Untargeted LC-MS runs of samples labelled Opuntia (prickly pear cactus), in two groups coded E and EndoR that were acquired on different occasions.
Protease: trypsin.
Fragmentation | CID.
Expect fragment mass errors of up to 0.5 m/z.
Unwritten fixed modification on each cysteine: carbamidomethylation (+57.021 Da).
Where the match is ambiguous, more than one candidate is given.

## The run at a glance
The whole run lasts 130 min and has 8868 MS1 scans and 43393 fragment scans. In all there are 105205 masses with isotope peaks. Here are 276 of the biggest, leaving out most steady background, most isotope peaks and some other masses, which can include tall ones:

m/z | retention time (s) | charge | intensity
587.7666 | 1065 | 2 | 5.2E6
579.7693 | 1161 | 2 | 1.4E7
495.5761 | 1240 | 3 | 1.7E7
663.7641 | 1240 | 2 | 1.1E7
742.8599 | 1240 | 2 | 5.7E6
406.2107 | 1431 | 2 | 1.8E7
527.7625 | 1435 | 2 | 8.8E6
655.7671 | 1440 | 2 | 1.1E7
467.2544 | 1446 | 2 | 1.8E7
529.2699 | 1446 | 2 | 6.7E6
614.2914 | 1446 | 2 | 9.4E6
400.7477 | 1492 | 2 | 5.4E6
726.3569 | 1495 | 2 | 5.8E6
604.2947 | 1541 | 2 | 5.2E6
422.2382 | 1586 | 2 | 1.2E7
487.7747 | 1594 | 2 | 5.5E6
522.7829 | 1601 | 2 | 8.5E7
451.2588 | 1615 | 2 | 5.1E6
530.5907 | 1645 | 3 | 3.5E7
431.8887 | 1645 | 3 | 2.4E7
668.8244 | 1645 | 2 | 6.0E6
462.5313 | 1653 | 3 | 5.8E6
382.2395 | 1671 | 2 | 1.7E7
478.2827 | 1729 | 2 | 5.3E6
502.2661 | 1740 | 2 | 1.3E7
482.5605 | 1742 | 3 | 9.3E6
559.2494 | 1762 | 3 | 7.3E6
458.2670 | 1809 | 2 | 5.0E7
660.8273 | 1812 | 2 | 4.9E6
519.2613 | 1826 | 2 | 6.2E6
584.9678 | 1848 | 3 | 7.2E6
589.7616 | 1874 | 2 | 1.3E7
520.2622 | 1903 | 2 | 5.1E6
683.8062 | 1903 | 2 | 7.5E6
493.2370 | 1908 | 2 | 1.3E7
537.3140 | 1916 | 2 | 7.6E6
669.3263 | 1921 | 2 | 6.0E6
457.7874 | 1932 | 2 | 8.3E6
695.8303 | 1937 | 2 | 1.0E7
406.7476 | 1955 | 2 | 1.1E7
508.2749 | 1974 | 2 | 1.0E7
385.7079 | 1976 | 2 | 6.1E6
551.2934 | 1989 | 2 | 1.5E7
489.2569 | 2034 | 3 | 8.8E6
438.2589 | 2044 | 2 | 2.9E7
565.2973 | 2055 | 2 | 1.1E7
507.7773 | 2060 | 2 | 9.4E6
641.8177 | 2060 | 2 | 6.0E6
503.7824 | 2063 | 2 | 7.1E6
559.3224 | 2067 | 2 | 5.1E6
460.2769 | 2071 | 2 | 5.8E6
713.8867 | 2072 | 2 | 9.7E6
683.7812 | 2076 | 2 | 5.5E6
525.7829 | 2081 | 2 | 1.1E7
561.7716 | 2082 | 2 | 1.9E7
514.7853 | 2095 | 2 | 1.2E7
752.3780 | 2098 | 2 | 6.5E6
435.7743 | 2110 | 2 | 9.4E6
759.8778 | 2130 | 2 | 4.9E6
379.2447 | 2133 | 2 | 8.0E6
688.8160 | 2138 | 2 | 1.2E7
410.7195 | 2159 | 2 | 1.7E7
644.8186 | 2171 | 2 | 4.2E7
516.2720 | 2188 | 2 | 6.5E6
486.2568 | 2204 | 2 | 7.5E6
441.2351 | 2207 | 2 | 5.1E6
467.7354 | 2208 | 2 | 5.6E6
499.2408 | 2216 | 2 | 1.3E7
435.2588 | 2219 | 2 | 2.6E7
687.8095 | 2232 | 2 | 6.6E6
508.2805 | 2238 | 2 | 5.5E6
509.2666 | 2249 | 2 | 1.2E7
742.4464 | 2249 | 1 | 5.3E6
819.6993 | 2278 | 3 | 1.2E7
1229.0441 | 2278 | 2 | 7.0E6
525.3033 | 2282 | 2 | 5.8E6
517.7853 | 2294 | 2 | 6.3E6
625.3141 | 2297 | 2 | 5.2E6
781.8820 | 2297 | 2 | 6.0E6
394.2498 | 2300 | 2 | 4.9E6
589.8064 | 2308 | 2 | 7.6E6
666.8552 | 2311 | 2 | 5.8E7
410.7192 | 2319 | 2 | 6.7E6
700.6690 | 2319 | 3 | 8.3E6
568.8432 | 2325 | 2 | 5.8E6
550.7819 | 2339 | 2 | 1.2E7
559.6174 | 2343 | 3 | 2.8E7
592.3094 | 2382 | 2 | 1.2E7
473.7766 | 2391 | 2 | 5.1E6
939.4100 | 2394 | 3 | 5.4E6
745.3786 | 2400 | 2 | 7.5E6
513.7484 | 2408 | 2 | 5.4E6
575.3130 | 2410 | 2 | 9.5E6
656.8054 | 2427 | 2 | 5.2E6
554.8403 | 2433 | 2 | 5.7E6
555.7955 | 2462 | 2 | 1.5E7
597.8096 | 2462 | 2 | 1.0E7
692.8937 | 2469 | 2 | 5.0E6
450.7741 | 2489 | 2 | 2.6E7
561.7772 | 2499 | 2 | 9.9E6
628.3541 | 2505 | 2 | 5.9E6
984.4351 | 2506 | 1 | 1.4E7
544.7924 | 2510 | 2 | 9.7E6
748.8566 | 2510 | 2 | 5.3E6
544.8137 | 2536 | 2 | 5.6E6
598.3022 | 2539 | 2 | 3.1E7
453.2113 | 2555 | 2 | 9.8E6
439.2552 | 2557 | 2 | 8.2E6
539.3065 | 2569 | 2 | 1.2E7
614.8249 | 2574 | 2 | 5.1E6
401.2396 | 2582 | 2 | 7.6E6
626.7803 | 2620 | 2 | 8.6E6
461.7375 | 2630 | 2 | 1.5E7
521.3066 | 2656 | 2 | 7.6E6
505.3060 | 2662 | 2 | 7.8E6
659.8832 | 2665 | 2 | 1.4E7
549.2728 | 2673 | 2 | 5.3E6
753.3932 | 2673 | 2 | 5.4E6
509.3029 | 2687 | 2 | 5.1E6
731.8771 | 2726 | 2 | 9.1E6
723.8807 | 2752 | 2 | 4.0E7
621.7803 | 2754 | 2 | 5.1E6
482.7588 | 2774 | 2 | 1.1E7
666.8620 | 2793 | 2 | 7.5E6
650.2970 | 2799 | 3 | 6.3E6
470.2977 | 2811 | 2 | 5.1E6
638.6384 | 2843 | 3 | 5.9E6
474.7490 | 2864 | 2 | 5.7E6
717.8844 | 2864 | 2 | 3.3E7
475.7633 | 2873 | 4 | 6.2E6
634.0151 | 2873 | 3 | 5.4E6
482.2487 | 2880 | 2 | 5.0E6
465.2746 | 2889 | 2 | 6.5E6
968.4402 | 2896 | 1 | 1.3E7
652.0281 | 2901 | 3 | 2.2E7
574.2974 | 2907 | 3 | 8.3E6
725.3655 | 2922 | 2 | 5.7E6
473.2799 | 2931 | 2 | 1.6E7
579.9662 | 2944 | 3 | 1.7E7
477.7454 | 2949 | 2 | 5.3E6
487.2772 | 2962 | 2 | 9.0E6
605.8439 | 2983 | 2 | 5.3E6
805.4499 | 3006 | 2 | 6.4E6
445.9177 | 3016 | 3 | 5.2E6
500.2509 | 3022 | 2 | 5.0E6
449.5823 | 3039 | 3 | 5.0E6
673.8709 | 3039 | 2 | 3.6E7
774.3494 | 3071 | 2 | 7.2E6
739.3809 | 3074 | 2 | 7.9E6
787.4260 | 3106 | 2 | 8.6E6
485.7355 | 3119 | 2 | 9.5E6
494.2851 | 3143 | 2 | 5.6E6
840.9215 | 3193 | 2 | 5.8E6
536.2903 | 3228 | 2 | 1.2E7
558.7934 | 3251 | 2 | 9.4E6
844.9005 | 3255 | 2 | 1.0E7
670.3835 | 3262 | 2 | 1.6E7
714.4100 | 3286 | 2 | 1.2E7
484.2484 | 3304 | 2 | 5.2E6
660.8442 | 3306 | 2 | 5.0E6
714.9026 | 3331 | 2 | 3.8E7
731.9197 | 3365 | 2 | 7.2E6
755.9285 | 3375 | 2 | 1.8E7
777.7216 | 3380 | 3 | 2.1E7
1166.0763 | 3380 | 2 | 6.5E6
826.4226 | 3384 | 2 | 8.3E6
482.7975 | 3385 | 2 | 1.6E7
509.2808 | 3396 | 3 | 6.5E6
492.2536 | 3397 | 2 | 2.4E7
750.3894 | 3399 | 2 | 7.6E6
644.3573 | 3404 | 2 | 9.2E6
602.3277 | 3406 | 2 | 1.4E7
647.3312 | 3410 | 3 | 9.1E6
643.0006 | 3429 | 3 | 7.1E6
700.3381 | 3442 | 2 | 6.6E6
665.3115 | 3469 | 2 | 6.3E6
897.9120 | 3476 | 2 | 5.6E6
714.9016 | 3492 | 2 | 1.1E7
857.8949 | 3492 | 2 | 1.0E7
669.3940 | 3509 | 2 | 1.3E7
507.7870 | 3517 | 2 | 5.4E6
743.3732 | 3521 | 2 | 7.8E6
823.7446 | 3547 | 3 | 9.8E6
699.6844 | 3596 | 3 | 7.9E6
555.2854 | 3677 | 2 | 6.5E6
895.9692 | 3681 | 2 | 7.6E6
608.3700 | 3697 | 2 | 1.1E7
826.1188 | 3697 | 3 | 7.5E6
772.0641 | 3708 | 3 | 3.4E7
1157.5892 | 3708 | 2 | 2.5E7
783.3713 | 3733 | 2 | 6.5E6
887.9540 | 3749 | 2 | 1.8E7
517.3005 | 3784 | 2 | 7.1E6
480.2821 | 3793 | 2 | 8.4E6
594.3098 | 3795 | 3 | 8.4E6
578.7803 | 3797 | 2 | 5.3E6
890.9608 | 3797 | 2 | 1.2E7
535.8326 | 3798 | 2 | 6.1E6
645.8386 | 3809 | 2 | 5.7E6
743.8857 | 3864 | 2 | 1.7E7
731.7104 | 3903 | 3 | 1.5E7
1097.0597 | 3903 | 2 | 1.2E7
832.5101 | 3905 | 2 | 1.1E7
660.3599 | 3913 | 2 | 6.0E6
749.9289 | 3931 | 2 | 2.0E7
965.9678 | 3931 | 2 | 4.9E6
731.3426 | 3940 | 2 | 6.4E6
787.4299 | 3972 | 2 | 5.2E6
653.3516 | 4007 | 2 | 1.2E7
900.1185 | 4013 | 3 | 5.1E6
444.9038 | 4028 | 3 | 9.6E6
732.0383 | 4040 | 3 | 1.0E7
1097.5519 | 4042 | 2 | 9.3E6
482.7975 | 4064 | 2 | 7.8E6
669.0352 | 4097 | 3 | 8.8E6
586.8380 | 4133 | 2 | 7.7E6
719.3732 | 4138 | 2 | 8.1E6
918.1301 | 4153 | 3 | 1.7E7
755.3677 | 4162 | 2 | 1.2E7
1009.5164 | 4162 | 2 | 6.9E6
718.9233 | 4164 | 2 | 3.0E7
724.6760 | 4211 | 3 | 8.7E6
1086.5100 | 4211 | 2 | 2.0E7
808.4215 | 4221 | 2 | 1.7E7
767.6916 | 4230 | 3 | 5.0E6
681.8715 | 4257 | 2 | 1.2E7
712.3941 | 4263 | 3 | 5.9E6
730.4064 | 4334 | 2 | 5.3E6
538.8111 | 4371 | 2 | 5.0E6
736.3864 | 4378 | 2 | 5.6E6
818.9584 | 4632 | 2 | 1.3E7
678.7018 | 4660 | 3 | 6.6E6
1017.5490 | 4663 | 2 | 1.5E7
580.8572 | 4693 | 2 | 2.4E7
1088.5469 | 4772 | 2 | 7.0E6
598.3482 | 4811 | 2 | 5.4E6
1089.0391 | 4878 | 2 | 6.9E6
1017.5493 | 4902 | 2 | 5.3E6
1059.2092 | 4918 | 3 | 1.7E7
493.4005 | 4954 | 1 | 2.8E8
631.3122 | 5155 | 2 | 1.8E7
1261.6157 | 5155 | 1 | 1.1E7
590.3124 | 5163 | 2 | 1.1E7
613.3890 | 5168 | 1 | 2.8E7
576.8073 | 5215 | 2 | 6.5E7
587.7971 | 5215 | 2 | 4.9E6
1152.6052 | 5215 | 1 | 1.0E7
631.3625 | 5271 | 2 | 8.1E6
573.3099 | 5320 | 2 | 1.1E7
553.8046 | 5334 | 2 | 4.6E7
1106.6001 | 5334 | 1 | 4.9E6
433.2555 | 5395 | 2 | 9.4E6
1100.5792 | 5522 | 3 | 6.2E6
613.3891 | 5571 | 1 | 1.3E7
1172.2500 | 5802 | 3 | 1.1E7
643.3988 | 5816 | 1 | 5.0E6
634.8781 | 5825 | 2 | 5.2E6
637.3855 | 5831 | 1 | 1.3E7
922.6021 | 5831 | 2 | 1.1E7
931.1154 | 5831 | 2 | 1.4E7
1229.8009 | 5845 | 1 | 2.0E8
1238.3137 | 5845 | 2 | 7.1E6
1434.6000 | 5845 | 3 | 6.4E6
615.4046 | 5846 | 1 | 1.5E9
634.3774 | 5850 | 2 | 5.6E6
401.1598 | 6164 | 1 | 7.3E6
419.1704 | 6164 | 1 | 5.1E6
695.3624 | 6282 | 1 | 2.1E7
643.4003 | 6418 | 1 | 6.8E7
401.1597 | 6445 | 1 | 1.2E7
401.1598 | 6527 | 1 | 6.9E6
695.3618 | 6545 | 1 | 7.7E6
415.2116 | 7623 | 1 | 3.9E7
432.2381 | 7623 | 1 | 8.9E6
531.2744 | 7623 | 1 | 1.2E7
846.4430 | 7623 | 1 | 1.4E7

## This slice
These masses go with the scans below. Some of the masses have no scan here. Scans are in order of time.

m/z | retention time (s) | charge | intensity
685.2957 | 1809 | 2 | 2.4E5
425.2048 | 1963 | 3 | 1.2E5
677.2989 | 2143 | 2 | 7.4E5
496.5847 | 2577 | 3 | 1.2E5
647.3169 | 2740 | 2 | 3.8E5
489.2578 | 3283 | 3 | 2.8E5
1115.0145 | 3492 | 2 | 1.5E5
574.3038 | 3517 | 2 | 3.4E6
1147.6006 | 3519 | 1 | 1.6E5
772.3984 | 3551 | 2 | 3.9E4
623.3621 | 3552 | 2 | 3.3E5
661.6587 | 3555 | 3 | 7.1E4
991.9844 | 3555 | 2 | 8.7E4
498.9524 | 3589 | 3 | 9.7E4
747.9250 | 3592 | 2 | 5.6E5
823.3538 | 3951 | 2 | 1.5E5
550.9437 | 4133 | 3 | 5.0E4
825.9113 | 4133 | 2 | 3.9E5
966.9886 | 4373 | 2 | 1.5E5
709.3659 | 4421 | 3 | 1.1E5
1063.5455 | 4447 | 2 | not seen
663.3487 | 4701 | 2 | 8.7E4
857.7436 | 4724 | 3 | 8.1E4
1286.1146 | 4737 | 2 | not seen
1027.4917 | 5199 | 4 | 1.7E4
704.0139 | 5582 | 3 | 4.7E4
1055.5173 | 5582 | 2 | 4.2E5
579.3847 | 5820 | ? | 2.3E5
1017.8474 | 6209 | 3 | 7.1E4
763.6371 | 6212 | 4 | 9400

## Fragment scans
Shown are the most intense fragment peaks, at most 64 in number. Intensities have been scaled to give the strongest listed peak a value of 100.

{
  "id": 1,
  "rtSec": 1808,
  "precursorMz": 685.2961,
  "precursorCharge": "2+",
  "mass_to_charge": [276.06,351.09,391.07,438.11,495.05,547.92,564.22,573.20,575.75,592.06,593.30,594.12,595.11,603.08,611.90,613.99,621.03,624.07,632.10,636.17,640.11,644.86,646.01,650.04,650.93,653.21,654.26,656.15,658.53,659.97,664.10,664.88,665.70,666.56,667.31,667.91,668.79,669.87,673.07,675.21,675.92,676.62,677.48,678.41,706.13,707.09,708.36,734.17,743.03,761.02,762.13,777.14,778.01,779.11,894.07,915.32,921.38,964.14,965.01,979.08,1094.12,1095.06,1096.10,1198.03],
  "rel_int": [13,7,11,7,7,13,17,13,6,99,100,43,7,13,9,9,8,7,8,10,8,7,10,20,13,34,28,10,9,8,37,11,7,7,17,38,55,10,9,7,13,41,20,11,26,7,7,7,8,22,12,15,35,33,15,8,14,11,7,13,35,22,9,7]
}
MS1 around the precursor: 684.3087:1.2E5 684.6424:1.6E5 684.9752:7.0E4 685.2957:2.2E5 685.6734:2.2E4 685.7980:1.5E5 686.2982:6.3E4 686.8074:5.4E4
Assignments: 351.09 -> y3 | 438.11 -> y4 | 495.05 -> y5 | 592.06 -> y6 | 706.13 -> y7 | 777.14 -> y8 | 979.08 -> y9 | 1094.12 -> y10 | 611.90 -> y11^2+ | 276.06 -> b2 | 391.07 -> b3 | 593.30 -> b4 | 664.10 -> b5 | 778.01 -> b6 | 646.01 -> b5-18 | 761.02 -> b6-17 | 915.32 -> b8-17 | 636.17 -> a5 | 675.92 -> prec-18^2+ | 594.12 -> b4 iso1 | 707.09 -> y7 iso1 | 762.13 -> b6-17 iso1 | 1095.06 -> y10 iso1
Likeliest peptide: FQDW[Oxidation]ANPGSM[Oxidation]GK [90%]

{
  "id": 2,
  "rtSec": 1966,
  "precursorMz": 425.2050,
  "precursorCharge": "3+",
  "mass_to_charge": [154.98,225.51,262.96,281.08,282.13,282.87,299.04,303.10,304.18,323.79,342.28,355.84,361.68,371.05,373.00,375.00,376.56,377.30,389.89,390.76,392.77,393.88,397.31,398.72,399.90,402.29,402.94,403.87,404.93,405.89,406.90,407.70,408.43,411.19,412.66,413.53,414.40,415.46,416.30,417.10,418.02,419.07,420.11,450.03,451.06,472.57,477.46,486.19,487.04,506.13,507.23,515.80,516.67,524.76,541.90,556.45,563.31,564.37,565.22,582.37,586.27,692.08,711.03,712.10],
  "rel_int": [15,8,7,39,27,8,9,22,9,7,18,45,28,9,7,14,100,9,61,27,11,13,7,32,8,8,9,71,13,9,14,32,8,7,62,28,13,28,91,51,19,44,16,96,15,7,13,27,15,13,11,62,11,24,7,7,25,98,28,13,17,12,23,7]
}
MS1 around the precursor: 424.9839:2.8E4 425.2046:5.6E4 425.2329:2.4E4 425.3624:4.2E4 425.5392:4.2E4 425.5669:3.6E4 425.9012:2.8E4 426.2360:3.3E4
Assignments: 303.10 -> y2 | 450.03 -> y3 | 563.31 -> y4 | 355.84 -> y5^2+ | 564.37 -> b5 | 282.87 -> b5^2+ | 412.66 -> b7^2+ | 486.19 -> b8^2+ | 419.07 -> prec-18^3+ | 451.06 -> y3 iso1 | 565.22 -> b5 iso1
Likeliest peptide: VHDPDFLM[Oxidation]QR [95%]

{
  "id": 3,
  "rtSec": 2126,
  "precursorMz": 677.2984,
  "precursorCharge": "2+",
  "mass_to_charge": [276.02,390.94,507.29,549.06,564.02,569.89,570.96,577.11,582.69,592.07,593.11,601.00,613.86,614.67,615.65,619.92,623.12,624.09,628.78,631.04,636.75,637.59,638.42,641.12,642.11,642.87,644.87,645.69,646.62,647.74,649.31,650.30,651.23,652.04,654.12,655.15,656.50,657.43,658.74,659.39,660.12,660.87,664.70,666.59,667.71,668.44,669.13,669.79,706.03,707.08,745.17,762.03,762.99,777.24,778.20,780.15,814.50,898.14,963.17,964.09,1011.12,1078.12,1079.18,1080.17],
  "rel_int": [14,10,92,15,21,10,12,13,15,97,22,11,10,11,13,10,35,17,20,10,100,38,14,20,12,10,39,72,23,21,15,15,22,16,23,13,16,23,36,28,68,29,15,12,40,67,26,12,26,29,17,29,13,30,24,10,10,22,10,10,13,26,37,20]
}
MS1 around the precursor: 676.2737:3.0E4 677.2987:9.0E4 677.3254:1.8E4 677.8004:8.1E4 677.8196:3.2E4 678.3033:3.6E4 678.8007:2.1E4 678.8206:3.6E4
Assignments: 592.07 -> y6 | 706.03 -> y7 | 777.24 -> y8 | 963.17 -> y9 | 1078.12 -> y10 | 276.02 -> b2 | 390.94 -> b3 | 577.11 -> b4 | 762.03 -> b6 | 631.04 -> b5-17 | 898.14 -> b8-18 | 549.06 -> a4 | 668.44 -> prec-18^2+ | 593.11 -> y6 iso1 | 762.99 -> b6 iso1
Likeliest peptide: FQDWANPGSM[Oxidation]GK [35%]; else FQDWANP[Oxidation]GSMGK [10%]

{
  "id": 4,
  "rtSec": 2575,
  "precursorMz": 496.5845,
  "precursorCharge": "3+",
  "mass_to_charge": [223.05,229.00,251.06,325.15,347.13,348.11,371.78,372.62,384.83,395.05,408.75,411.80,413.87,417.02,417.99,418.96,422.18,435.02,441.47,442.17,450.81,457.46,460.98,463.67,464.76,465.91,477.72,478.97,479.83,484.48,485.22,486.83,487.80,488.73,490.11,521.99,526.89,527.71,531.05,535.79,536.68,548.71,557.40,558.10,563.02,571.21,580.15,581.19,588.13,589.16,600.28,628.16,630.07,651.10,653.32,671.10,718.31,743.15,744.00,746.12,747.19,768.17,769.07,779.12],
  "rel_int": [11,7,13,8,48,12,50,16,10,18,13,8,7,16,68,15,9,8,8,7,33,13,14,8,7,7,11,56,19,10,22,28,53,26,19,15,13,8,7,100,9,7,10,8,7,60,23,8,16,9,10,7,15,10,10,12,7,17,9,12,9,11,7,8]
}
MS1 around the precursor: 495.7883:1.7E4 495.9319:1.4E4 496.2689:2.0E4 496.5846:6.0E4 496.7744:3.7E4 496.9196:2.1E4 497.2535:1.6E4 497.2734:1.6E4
Assignments: 347.13 -> y3 | 417.99 -> y4 | 531.05 -> y5 | 588.13 -> y6 | 371.78 -> y8^2+ | 485.22 -> y10^2+ | 746.12 -> b6 | 422.18 -> b7^2+ | 450.81 -> b8^2+ | 478.97 -> b9^2+ | 535.79 -> b10^2+ | 571.21 -> b11^2+ | 628.16 -> y7-17 | 418.96 -> y4 iso1
Likeliest peptide: FFHSINPGGLAGDR [99%]

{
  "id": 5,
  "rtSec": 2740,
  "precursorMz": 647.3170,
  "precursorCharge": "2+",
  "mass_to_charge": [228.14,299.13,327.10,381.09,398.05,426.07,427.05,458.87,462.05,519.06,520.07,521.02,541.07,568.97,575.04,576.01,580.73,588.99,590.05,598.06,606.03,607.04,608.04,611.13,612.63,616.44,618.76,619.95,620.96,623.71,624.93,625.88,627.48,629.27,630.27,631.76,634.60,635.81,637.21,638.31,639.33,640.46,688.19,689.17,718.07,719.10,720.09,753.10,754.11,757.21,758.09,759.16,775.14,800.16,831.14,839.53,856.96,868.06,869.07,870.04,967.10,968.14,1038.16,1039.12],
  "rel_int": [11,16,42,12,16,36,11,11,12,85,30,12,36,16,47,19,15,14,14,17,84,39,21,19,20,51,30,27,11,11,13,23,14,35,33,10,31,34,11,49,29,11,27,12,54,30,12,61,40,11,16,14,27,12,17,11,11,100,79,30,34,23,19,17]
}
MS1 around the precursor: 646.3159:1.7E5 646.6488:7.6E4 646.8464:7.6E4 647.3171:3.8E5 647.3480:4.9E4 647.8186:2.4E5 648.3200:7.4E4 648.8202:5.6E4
Assignments: 519.06 -> y4 | 606.03 -> y5 | 753.10 -> y6 | 868.06 -> y7 | 967.10 -> y8 | 1038.16 -> y9 | 327.10 -> b4 | 426.07 -> b5 | 541.07 -> b6 | 688.19 -> b7 | 775.14 -> b8 | 588.99 -> y5-17 | 757.21 -> b8-18 | 398.05 -> a5 | 638.31 -> prec-18^2+ | 427.05 -> b5 iso1 | 520.07 -> y4 iso1 | 607.04 -> y5 iso1 | 689.17 -> b7 iso1 | 968.14 -> y8 iso1
Likeliest peptide: VGVAVDFSPCSR [99%]

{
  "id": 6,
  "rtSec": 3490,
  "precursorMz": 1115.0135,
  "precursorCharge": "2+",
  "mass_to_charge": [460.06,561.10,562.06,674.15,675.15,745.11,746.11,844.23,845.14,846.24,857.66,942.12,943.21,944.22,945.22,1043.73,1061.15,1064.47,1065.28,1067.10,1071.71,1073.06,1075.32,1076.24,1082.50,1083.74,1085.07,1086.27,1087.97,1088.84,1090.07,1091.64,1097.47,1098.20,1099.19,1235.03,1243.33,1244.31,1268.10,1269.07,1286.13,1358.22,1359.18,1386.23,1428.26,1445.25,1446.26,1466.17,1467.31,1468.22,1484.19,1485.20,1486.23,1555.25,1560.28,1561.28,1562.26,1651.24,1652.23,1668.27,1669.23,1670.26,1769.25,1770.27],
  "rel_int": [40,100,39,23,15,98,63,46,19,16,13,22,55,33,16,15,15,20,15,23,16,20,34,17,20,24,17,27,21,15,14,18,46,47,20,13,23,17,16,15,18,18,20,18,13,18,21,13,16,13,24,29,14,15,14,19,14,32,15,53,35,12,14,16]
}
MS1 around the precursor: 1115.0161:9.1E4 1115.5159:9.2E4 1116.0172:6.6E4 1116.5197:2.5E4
Assignments: 460.06 -> y4 | 561.10 -> y5 | 674.15 -> y6 | 745.11 -> y7 | 844.23 -> y8 | 943.21 -> y9 | 1243.33 -> y12 | 1073.06 -> b9 | 1286.13 -> b11 | 1484.19 -> b13 | 1555.25 -> b14 | 1668.27 -> b15 | 1268.10 -> b11-18 | 1467.31 -> b13-17 | 562.06 -> y5 iso1 | 845.14 -> y8 iso1 | 944.22 -> y9 iso1 | 1244.31 -> y12 iso1 | 1269.07 -> b11-18 iso1 | 1468.22 -> b13-17 iso1 | 1669.23 -> b15 iso1
Likeliest peptide: YEDN[Deamidated]FDSNSNVVVAITPTDK [45%]; else YEDNFDSN[Deamidated]SNVVVAITPTDK [30%]; else YEDNFDSNSN[Deamidated]VVVAITPTDK [15%]

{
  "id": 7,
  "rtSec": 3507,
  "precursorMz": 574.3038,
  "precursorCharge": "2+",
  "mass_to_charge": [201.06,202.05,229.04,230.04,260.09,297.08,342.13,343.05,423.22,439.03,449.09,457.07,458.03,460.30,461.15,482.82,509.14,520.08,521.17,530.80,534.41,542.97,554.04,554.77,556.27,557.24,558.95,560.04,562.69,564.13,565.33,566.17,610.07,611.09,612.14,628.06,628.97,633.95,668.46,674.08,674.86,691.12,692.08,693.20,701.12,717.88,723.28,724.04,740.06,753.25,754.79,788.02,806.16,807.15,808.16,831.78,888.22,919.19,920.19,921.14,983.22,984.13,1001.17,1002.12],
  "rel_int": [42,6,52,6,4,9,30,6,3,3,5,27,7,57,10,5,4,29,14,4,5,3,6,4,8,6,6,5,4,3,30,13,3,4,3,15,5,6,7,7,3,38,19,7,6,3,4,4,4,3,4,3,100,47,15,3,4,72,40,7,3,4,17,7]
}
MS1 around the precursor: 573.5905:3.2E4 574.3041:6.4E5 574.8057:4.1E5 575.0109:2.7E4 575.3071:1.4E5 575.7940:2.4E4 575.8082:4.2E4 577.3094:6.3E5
Assignments: 260.09 -> y2 | 520.08 -> y4 | 691.12 -> y6 | 806.16 -> y7 | 919.19 -> y8 | 460.30 -> y8^2+ | 229.04 -> b2 | 342.13 -> b3 | 457.07 -> b4 | 628.06 -> b6 | 888.22 -> b8 | 1001.17 -> b9 | 439.03 -> b4-18 | 610.07 -> b6-18 | 611.09 -> b6-17 | 983.22 -> b9-18 | 201.06 -> a2 | 565.33 -> prec-18^2+ | 458.03 -> b4 iso1 | 628.97 -> b6 iso1 | 692.08 -> y6 iso1 | 807.15 -> y7 iso1 | 920.19 -> y8 iso1 | 1002.12 -> b9 iso1
Likeliest peptide: DLLDGNPYLK [99%]

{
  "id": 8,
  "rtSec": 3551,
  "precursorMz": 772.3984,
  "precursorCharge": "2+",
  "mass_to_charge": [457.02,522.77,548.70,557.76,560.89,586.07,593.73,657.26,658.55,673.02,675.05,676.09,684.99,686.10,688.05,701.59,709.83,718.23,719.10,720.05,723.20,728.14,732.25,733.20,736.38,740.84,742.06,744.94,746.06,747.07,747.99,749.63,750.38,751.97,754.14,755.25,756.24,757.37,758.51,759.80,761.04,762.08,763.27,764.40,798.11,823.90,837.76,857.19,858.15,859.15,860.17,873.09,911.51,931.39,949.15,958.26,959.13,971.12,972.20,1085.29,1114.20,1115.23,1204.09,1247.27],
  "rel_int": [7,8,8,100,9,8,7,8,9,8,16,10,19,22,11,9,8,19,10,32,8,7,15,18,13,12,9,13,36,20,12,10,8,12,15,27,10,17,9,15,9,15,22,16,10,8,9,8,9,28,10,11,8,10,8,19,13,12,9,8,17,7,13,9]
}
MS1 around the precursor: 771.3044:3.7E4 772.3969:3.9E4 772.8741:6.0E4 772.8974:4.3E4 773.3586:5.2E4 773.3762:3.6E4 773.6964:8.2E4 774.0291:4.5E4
Assignments: 560.89 -> y5 | 675.05 -> y6 | 746.06 -> y7 | 859.15 -> y8 | 958.26 -> y9 | 586.07 -> b5 | 684.99 -> b6 | 798.11 -> b7 | 728.14 -> y7-18 | 763.27 -> prec-18^2+ | 747.07 -> y7 iso1 | 860.17 -> y8 iso1 | 959.13 -> y9 iso1
Likeliest peptide: LEEDVVIANLDADK [90%]

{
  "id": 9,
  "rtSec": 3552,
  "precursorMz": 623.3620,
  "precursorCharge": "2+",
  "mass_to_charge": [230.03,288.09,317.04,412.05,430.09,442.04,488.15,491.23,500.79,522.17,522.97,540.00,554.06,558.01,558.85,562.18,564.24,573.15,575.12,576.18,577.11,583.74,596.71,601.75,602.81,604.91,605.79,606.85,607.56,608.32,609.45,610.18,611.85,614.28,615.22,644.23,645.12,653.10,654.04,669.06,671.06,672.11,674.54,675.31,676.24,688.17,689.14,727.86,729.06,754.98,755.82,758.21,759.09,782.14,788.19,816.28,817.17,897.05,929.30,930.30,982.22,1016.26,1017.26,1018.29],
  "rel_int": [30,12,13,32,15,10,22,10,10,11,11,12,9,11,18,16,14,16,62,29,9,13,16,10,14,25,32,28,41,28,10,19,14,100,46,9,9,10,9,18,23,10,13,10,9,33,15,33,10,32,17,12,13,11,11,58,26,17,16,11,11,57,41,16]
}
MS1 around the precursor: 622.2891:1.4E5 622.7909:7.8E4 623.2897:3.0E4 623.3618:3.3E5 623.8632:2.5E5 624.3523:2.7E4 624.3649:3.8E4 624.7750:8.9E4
Assignments: 288.09 -> y2 | 488.15 -> y4 | 575.12 -> y5 | 688.17 -> y6 | 759.09 -> y7 | 816.28 -> y8 | 929.30 -> y9 | 1016.26 -> y10 | 230.03 -> b2 | 317.04 -> b3 | 430.09 -> b4 | 558.01 -> b6 | 671.06 -> b7 | 758.21 -> b8 | 412.05 -> b4-18 | 540.00 -> b6-18 | 653.10 -> b7-18 | 614.28 -> prec-18^2+ | 576.18 -> y5 iso1 | 672.11 -> b7 iso1 | 689.14 -> y6 iso1 | 817.17 -> y8 iso1 | 930.30 -> y9 iso1 | 1017.26 -> y10 iso1
Likeliest peptide: TQSLGAISSLIR [99%]

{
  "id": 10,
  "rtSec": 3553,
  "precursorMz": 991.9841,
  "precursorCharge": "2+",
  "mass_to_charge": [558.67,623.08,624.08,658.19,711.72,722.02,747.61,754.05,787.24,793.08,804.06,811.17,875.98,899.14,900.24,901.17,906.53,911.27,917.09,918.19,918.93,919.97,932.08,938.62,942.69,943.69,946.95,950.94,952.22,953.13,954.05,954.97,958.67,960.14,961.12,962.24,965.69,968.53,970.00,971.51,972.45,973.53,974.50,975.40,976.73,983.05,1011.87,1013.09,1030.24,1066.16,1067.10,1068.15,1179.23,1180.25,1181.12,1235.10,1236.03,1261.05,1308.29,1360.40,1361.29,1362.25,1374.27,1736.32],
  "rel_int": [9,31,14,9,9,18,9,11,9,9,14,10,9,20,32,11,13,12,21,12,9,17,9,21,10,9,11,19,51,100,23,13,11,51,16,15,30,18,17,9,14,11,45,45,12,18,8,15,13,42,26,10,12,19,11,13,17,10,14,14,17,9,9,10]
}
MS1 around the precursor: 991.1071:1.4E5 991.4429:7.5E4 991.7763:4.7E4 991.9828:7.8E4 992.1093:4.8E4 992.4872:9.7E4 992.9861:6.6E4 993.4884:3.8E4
Assignments: 623.08 -> y5 | 722.02 -> y6 | 793.08 -> y7 | 953.13 -> y8 | 1066.16 -> y9 | 1179.23 -> y10 | 804.06 -> b7 | 917.09 -> b8 | 1030.24 -> b9 | 1360.40 -> b12 | 787.24 -> b7-17 | 899.14 -> b8-18 | 900.24 -> y15^2+ or b8-17 | 624.08 -> y5 iso1 | 918.19 -> b8 iso1 | 954.05 -> y8 iso1 | 1067.10 -> y9 iso1
Likeliest peptide: IAM[Oxidation]ENTQILCAVM[Oxidation]LDTK [90%]

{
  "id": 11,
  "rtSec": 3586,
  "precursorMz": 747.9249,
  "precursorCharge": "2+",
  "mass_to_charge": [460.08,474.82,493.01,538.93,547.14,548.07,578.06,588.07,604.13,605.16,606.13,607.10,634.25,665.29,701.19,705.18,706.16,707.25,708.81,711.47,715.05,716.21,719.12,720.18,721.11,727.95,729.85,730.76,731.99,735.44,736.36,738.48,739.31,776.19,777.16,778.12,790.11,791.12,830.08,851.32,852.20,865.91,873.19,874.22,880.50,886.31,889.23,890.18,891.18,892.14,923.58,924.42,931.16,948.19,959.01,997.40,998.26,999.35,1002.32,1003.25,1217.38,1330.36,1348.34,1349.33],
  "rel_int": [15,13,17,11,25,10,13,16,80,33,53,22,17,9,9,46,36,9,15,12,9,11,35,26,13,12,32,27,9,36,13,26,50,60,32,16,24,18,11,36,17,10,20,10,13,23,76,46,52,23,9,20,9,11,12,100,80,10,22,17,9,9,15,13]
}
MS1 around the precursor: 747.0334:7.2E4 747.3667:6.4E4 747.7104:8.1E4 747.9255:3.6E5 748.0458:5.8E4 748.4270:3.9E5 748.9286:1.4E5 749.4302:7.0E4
Assignments: 460.08 -> y4 | 547.14 -> y5 | 604.13 -> y6 | 705.18 -> y7 | 776.19 -> y8 | 889.23 -> y9 | 606.13 -> b5 | 719.12 -> b6 | 790.11 -> b7 | 891.18 -> b8 | 948.19 -> b9 | 1348.34 -> b13 | 588.07 -> b5-18 | 701.19 -> b6-18 | 873.19 -> b8-18 | 931.16 -> b9-17 | 1217.38 -> b12-18 | 578.06 -> a5 | 548.07 -> y5 iso1 | 605.16 -> y6 iso1 | 607.10 -> b5 iso1 | 777.16 -> y8 iso1 | 890.18 -> y9 iso1 | 892.14 -> b8 iso1 | 1349.33 -> b13 iso1
Likeliest peptide: YDN[Deamidated]LVIATGSTVIK [90%]

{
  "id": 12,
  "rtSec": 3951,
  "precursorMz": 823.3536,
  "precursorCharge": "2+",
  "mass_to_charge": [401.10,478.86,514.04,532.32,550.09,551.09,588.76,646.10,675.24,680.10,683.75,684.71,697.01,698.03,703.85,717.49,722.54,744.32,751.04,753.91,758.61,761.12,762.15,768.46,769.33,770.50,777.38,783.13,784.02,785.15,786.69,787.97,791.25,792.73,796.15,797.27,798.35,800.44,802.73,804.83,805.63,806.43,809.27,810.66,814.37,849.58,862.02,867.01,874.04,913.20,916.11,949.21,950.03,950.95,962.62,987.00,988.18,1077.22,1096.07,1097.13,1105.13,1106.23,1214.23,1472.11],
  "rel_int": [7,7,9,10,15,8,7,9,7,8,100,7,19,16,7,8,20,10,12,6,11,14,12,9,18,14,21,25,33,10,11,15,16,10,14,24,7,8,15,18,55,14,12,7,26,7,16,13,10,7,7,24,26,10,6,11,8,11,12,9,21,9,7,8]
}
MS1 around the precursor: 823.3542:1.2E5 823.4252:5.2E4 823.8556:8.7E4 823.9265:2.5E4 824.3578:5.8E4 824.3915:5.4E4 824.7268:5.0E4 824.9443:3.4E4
Assignments: 646.10 -> y6 | 761.12 -> y7 | 862.02 -> y8 | 949.21 -> y9 | 758.61 -> y14^2+ | 478.86 -> b4 | 550.09 -> b5 | 697.01 -> b6 | 784.02 -> b7 | 514.04 -> y4-18 | 867.01 -> b8-18 | 1096.07 -> b11-18 or y10 | 814.37 -> prec-18^2+ | 785.15 -> b7 iso1
Likeliest peptide: [Acetyl]-SSFDAFSTDGGDELR [99%]

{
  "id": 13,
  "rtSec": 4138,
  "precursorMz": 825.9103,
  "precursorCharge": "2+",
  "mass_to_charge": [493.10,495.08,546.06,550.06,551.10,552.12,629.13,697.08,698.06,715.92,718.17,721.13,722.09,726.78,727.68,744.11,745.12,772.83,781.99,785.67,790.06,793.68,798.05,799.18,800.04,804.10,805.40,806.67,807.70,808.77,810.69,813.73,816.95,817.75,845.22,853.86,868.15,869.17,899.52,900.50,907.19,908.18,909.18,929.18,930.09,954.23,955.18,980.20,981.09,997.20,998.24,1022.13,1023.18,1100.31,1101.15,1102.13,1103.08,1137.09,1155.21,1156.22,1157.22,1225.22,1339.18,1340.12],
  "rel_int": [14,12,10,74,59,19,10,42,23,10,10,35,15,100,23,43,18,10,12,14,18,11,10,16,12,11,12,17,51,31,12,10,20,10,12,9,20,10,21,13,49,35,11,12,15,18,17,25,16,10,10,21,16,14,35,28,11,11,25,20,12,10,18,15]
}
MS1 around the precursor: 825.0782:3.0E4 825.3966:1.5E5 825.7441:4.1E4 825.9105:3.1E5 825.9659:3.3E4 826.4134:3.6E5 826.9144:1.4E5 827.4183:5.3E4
Assignments: 493.10 -> y4 | 550.06 -> y5 | 697.08 -> y6 | 907.19 -> y8 | 1022.13 -> y9 | 726.78 -> y13^2+ | 629.13 -> b6 | 744.11 -> b7 | 954.23 -> b9 | 816.95 -> prec-18^2+ | 698.06 -> y6 iso1 | 745.12 -> b7 iso1 | 908.18 -> y8 iso1 | 1023.18 -> y9 iso1
Likeliest peptide: VVLDSDDPLFGGFNR [99%]

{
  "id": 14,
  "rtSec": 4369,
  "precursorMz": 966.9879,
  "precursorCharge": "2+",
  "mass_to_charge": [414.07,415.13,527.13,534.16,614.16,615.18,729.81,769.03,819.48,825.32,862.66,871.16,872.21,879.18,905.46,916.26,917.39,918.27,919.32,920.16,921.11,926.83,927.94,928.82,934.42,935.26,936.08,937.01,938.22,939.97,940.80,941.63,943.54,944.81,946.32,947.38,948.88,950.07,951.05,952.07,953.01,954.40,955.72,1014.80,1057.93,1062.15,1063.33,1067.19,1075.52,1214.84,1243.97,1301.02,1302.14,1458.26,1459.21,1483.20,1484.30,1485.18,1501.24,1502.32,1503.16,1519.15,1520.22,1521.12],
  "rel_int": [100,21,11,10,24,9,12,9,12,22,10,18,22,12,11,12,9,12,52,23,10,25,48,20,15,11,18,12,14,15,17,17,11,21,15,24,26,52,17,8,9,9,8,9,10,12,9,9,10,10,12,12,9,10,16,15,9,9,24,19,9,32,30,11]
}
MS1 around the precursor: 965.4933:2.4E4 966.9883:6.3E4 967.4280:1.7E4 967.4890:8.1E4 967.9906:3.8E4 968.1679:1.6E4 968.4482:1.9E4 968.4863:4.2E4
Assignments: no assignments
Likeliest peptide: no confident match

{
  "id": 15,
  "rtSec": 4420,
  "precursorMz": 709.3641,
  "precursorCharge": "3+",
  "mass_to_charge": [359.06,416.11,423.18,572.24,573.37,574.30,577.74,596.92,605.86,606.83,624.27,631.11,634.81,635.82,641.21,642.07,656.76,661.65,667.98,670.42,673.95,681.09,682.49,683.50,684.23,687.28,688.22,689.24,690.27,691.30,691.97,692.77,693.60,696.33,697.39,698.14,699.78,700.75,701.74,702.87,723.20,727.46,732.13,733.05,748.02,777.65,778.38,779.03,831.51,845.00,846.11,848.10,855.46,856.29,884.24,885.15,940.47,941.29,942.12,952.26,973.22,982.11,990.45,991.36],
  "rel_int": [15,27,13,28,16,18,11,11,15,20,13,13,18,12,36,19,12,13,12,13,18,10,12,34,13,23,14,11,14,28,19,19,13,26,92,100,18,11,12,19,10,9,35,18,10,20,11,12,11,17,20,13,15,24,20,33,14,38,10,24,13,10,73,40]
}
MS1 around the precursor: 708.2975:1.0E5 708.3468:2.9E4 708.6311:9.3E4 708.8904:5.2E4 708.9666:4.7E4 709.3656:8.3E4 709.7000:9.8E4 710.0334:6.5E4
Assignments: 359.06 -> y3 | 416.11 -> y4 | 572.24 -> y6 | 732.13 -> y7 | 723.20 -> y14^2+ | 681.09 -> b6 | 605.86 -> b11^2+ | 641.21 -> b12^2+ | 698.14 -> b13^2+ | 884.24 -> b17^2+ | 941.29 -> b18^2+ | 990.45 -> b19^2+ | 733.05 -> y7 iso1
Likeliest peptide: AVSYM[Oxidation]IAQCLGAICGVGLVK [90%]

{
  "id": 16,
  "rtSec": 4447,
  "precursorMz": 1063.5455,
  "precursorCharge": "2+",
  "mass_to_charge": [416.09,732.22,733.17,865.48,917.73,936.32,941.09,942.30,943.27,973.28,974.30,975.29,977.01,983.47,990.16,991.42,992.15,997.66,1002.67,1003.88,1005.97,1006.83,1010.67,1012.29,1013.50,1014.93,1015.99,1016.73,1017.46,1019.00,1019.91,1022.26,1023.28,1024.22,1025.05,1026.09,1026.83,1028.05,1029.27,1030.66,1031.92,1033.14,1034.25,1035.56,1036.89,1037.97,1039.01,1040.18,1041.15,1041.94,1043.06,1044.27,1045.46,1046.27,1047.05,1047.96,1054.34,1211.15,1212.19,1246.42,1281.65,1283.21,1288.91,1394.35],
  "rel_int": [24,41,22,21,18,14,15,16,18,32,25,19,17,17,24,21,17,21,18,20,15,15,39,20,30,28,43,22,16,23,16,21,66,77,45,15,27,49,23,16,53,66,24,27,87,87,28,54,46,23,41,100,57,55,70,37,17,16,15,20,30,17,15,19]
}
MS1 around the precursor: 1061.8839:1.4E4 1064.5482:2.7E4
Assignments: 416.09 -> y4 | 732.22 -> y7 | 973.28 -> y10 | 1246.42 -> y12 | 1028.05 -> y19^2+ | 1040.18 -> b9 | 1394.35 -> b13 | 1022.26 -> b9-18 | 1023.28 -> b9-17 | 1012.29 -> a9 | 1054.34 -> prec-18^2+ | 733.17 -> y7 iso1 | 974.30 -> y10 iso1
Likeliest peptide: AVSYM[Oxidation]IAQCLGAICGVGLVK [90%]

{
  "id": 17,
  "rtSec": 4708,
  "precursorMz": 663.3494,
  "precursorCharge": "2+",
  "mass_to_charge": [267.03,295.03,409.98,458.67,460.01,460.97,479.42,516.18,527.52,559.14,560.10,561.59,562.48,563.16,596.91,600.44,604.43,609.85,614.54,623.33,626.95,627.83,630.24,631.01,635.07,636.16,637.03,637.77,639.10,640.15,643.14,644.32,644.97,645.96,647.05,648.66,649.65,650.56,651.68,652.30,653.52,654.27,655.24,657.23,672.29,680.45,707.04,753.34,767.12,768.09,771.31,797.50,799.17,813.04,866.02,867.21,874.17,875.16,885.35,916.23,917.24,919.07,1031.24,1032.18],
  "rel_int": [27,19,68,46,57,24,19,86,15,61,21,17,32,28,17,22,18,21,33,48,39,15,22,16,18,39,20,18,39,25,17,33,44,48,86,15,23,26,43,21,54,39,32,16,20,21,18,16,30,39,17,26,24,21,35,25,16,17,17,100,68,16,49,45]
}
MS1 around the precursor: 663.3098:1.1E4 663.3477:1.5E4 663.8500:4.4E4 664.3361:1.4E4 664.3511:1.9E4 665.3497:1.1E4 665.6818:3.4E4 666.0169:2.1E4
Assignments: no assignments
Likeliest peptide: unassigned

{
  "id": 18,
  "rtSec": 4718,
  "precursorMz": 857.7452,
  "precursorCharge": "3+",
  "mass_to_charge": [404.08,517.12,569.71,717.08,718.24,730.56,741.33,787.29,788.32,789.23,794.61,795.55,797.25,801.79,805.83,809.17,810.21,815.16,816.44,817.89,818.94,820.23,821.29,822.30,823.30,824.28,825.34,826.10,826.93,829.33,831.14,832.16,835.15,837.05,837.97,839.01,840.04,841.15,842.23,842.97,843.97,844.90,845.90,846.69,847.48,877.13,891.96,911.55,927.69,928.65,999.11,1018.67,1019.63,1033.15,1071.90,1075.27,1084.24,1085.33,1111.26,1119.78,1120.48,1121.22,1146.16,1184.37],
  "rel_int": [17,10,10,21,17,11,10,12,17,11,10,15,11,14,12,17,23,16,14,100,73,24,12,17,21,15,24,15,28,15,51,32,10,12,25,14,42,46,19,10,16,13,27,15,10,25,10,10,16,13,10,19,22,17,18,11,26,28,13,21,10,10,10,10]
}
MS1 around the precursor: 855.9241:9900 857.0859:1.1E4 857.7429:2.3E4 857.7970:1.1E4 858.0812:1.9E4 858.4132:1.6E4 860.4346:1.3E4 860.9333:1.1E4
Assignments: 404.08 -> y4 | 517.12 -> y5 | 717.08 -> y7 | 788.32 -> y8 | 1071.90 -> y20^2+ | 927.69 -> b17^2+ | 1084.24 -> b20^2+ | 1119.78 -> b21^2+ | 1184.37 -> b22^2+ | 789.23 -> y8 iso1
Likeliest peptide: DTLVM[Oxidation]GADNYQTESEIASLLAEGK [90%]

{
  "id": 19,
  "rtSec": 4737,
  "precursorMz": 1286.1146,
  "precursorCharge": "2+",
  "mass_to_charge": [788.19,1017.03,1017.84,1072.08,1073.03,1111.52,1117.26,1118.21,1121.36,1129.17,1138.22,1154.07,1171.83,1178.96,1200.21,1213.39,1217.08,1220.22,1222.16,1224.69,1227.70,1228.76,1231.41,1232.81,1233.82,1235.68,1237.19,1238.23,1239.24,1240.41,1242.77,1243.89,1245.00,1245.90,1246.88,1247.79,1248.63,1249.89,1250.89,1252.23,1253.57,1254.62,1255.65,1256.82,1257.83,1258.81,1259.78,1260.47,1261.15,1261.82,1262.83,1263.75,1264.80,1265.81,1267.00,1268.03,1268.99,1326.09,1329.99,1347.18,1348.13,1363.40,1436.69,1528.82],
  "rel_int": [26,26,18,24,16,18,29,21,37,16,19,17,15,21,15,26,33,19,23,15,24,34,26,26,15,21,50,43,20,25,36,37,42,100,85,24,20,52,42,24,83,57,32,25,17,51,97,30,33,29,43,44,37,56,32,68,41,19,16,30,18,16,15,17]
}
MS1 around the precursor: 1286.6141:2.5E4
Assignments: 1072.08 -> y20^2+ | 1228.76 -> y23^2+ | 1224.69 -> b11 | 1436.69 -> b13-18
Likeliest peptide: DTLVM[Oxidation]GADNYQTESEIASLLAEGK [90%]

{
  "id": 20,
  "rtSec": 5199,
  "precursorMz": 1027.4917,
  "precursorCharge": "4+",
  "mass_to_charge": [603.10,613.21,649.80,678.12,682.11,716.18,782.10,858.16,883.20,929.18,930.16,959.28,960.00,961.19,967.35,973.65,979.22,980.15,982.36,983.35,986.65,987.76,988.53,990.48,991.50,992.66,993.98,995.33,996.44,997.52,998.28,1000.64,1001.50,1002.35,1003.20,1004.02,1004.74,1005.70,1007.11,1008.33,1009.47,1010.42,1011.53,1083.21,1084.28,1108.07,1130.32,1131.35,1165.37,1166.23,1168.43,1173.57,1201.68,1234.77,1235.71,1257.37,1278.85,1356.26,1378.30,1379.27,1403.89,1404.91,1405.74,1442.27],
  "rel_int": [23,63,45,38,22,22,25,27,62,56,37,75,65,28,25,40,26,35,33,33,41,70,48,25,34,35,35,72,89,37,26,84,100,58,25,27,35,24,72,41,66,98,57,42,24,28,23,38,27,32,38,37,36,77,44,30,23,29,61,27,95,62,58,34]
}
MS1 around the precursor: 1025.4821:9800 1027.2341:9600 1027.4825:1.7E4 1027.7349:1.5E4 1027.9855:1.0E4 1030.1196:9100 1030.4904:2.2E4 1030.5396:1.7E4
Assignments: no assignments
Likeliest peptide: no peptide assigned

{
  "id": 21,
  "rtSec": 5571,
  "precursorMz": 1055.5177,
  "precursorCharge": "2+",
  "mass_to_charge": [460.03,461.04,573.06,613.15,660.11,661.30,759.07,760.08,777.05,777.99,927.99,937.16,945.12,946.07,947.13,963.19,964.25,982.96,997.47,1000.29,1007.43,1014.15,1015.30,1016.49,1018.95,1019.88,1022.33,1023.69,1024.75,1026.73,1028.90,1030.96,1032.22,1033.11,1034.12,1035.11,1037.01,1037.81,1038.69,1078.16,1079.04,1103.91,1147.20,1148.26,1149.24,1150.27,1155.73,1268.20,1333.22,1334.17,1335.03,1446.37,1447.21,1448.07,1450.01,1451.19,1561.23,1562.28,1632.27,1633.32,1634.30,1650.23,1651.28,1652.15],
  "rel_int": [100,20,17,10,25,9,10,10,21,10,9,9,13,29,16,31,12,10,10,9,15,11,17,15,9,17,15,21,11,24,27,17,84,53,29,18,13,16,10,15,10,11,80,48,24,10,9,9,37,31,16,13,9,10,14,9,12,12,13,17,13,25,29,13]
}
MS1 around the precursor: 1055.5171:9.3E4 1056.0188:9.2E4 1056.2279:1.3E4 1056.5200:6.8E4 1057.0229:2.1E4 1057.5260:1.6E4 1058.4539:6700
Assignments: 460.03 -> y4 | 573.06 -> y5 | 660.11 -> y6 | 1032.22 -> y9 | 1147.20 -> y10 | 1333.22 -> y11 | 1446.37 -> y12 | 777.05 -> b7 | 963.19 -> b8 | 1078.16 -> b9 | 1015.30 -> y9-17 | 759.07 -> b7-18 | 760.08 -> b7-17 | 945.12 -> b8-18 | 946.07 -> b8-17 | 461.04 -> y4 iso1 | 661.30 -> y6 iso1 | 777.99 -> b7 iso1 | 947.13 -> b8-17 iso1 | 964.25 -> b8 iso1 | 1033.11 -> y9 iso1 | 1079.04 -> b9 iso1 | 1148.26 -> y10 iso1 | 1334.17 -> y11 iso1 | 1447.21 -> y12 iso1
Likeliest peptide: SSNLFDLWDPFQSLPSTR [90%]

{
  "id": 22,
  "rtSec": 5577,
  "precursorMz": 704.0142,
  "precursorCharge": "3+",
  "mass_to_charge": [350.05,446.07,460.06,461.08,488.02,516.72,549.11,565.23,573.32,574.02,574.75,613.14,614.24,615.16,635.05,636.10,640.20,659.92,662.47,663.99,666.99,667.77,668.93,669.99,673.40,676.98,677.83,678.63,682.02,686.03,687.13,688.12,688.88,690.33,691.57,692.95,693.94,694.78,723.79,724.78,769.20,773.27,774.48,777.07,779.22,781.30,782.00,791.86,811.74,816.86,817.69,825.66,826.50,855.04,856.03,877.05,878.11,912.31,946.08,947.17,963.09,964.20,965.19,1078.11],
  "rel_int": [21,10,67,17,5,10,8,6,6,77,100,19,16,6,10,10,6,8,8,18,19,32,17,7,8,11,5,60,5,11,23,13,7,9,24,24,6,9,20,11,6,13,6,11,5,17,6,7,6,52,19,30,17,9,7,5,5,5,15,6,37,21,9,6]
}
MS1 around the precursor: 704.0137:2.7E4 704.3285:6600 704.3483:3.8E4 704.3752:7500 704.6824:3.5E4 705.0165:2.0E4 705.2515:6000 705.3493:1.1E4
Same neutral mass as scan 21, at another charge and at about the same time. Recurring here: scan 21's b7, b8, b9, y4 and y6.
Assignments: 460.06 -> y4 | 659.92 -> y6 | 516.72 -> y9^2+ | 574.75 -> y10^2+ | 667.77 -> y11^2+ | 723.79 -> y12^2+ | 781.30 -> y13^2+ | 855.04 -> y14^2+ | 549.11 -> b5 | 663.99 -> b6 | 777.07 -> b7 | 963.09 -> b8 | 1078.11 -> b9 | 769.20 -> b13^2+ | 825.66 -> b14^2+ | 816.86 -> b14-18^2+ | 636.10 -> a6 | 461.08 -> y4 iso1 | 964.20 -> b8 iso1
Likeliest peptide: SSNLFDLWDPFQSLPSTR [99%]

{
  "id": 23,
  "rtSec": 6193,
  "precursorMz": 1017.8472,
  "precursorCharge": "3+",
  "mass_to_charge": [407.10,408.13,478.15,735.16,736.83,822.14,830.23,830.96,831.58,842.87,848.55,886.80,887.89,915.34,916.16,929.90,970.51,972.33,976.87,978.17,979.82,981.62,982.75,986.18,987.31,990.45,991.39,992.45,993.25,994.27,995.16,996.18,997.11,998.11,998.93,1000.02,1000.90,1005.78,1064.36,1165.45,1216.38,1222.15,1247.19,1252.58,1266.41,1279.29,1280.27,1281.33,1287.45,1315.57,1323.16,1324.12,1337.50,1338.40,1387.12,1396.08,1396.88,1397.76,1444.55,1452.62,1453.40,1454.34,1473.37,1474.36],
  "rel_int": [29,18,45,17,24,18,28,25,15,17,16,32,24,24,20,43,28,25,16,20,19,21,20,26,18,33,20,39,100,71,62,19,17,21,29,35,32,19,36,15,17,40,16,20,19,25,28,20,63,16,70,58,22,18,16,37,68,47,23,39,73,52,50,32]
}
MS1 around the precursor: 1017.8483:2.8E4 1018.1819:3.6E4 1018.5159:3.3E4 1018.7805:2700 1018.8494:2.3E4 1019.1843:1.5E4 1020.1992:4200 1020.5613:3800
Assignments: 407.10 -> y3 | 478.15 -> y4 | 735.16 -> y7 | 993.25 -> y9 | 1064.36 -> y10 | 1165.45 -> y11 | 1279.29 -> y13 | 1452.62 -> y28^2+ | 830.23 -> b15^2+ | 886.80 -> b16^2+ | 915.34 -> b17^2+ | 1216.38 -> b23^2+ | 1287.45 -> b25^2+ | 1323.16 -> b26^2+ | 1396.88 -> b27^2+ | 1453.40 -> b28^2+ | 1337.50 -> y26-18^2+ | 994.27 -> y9 iso1
Likeliest peptide: FVIDPQTEGM[Oxidation]ILIGEIGGTAEEDAAAFIK [90%]

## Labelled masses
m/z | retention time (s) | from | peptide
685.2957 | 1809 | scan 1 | FQDW[Oxidation]ANPGSM[Oxidation]GK
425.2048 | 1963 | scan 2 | VHDPDFLM[Oxidation]QR
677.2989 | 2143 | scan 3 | FQDWANPGSM[Oxidation]GK (only a guess)
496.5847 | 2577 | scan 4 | FFHSINPGGLAGDR
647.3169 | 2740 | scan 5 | VGVAVDFSPCSR
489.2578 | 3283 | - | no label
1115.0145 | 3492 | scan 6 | YEDN[Deamidated]FDSNSNVVVAITPTDK (site uncertain)
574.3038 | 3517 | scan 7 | DLLDGNPYLK
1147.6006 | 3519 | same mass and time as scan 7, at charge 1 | DLLDGNPYLK
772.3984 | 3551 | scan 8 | LEEDVVIANLDADK
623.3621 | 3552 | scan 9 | TQSLGAISSLIR
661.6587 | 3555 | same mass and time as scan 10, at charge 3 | IAM[Oxidation]ENTQILCAVM[Oxidation]LDTK
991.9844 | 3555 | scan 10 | IAM[Oxidation]ENTQILCAVM[Oxidation]LDTK
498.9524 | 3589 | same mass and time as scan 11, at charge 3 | YDN[Deamidated]LVIATGSTVIK
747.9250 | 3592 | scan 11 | YDN[Deamidated]LVIATGSTVIK
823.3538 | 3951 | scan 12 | [Acetyl]-SSFDAFSTDGGDELR
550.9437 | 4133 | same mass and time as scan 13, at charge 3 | VVLDSDDPLFGGFNR
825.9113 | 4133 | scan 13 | VVLDSDDPLFGGFNR
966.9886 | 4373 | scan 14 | no label
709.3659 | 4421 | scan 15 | AVSYM[Oxidation]IAQCLGAICGVGLVK
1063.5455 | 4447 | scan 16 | AVSYM[Oxidation]IAQCLGAICGVGLVK
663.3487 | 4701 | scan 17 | no label
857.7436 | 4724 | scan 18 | DTLVM[Oxidation]GADNYQTESEIASLLAEGK
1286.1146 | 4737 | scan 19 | DTLVM[Oxidation]GADNYQTESEIASLLAEGK
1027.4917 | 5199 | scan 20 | no label
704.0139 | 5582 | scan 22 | SSNLFDLWDPFQSLPSTR
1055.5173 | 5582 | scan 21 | SSNLFDLWDPFQSLPSTR
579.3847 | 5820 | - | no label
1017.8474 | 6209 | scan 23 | FVIDPQTEGM[Oxidation]ILIGEIGGTAEEDAAAFIK
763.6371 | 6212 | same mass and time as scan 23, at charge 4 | FVIDPQTEGM[Oxidation]ILIGEIGGTAEEDAAAFIK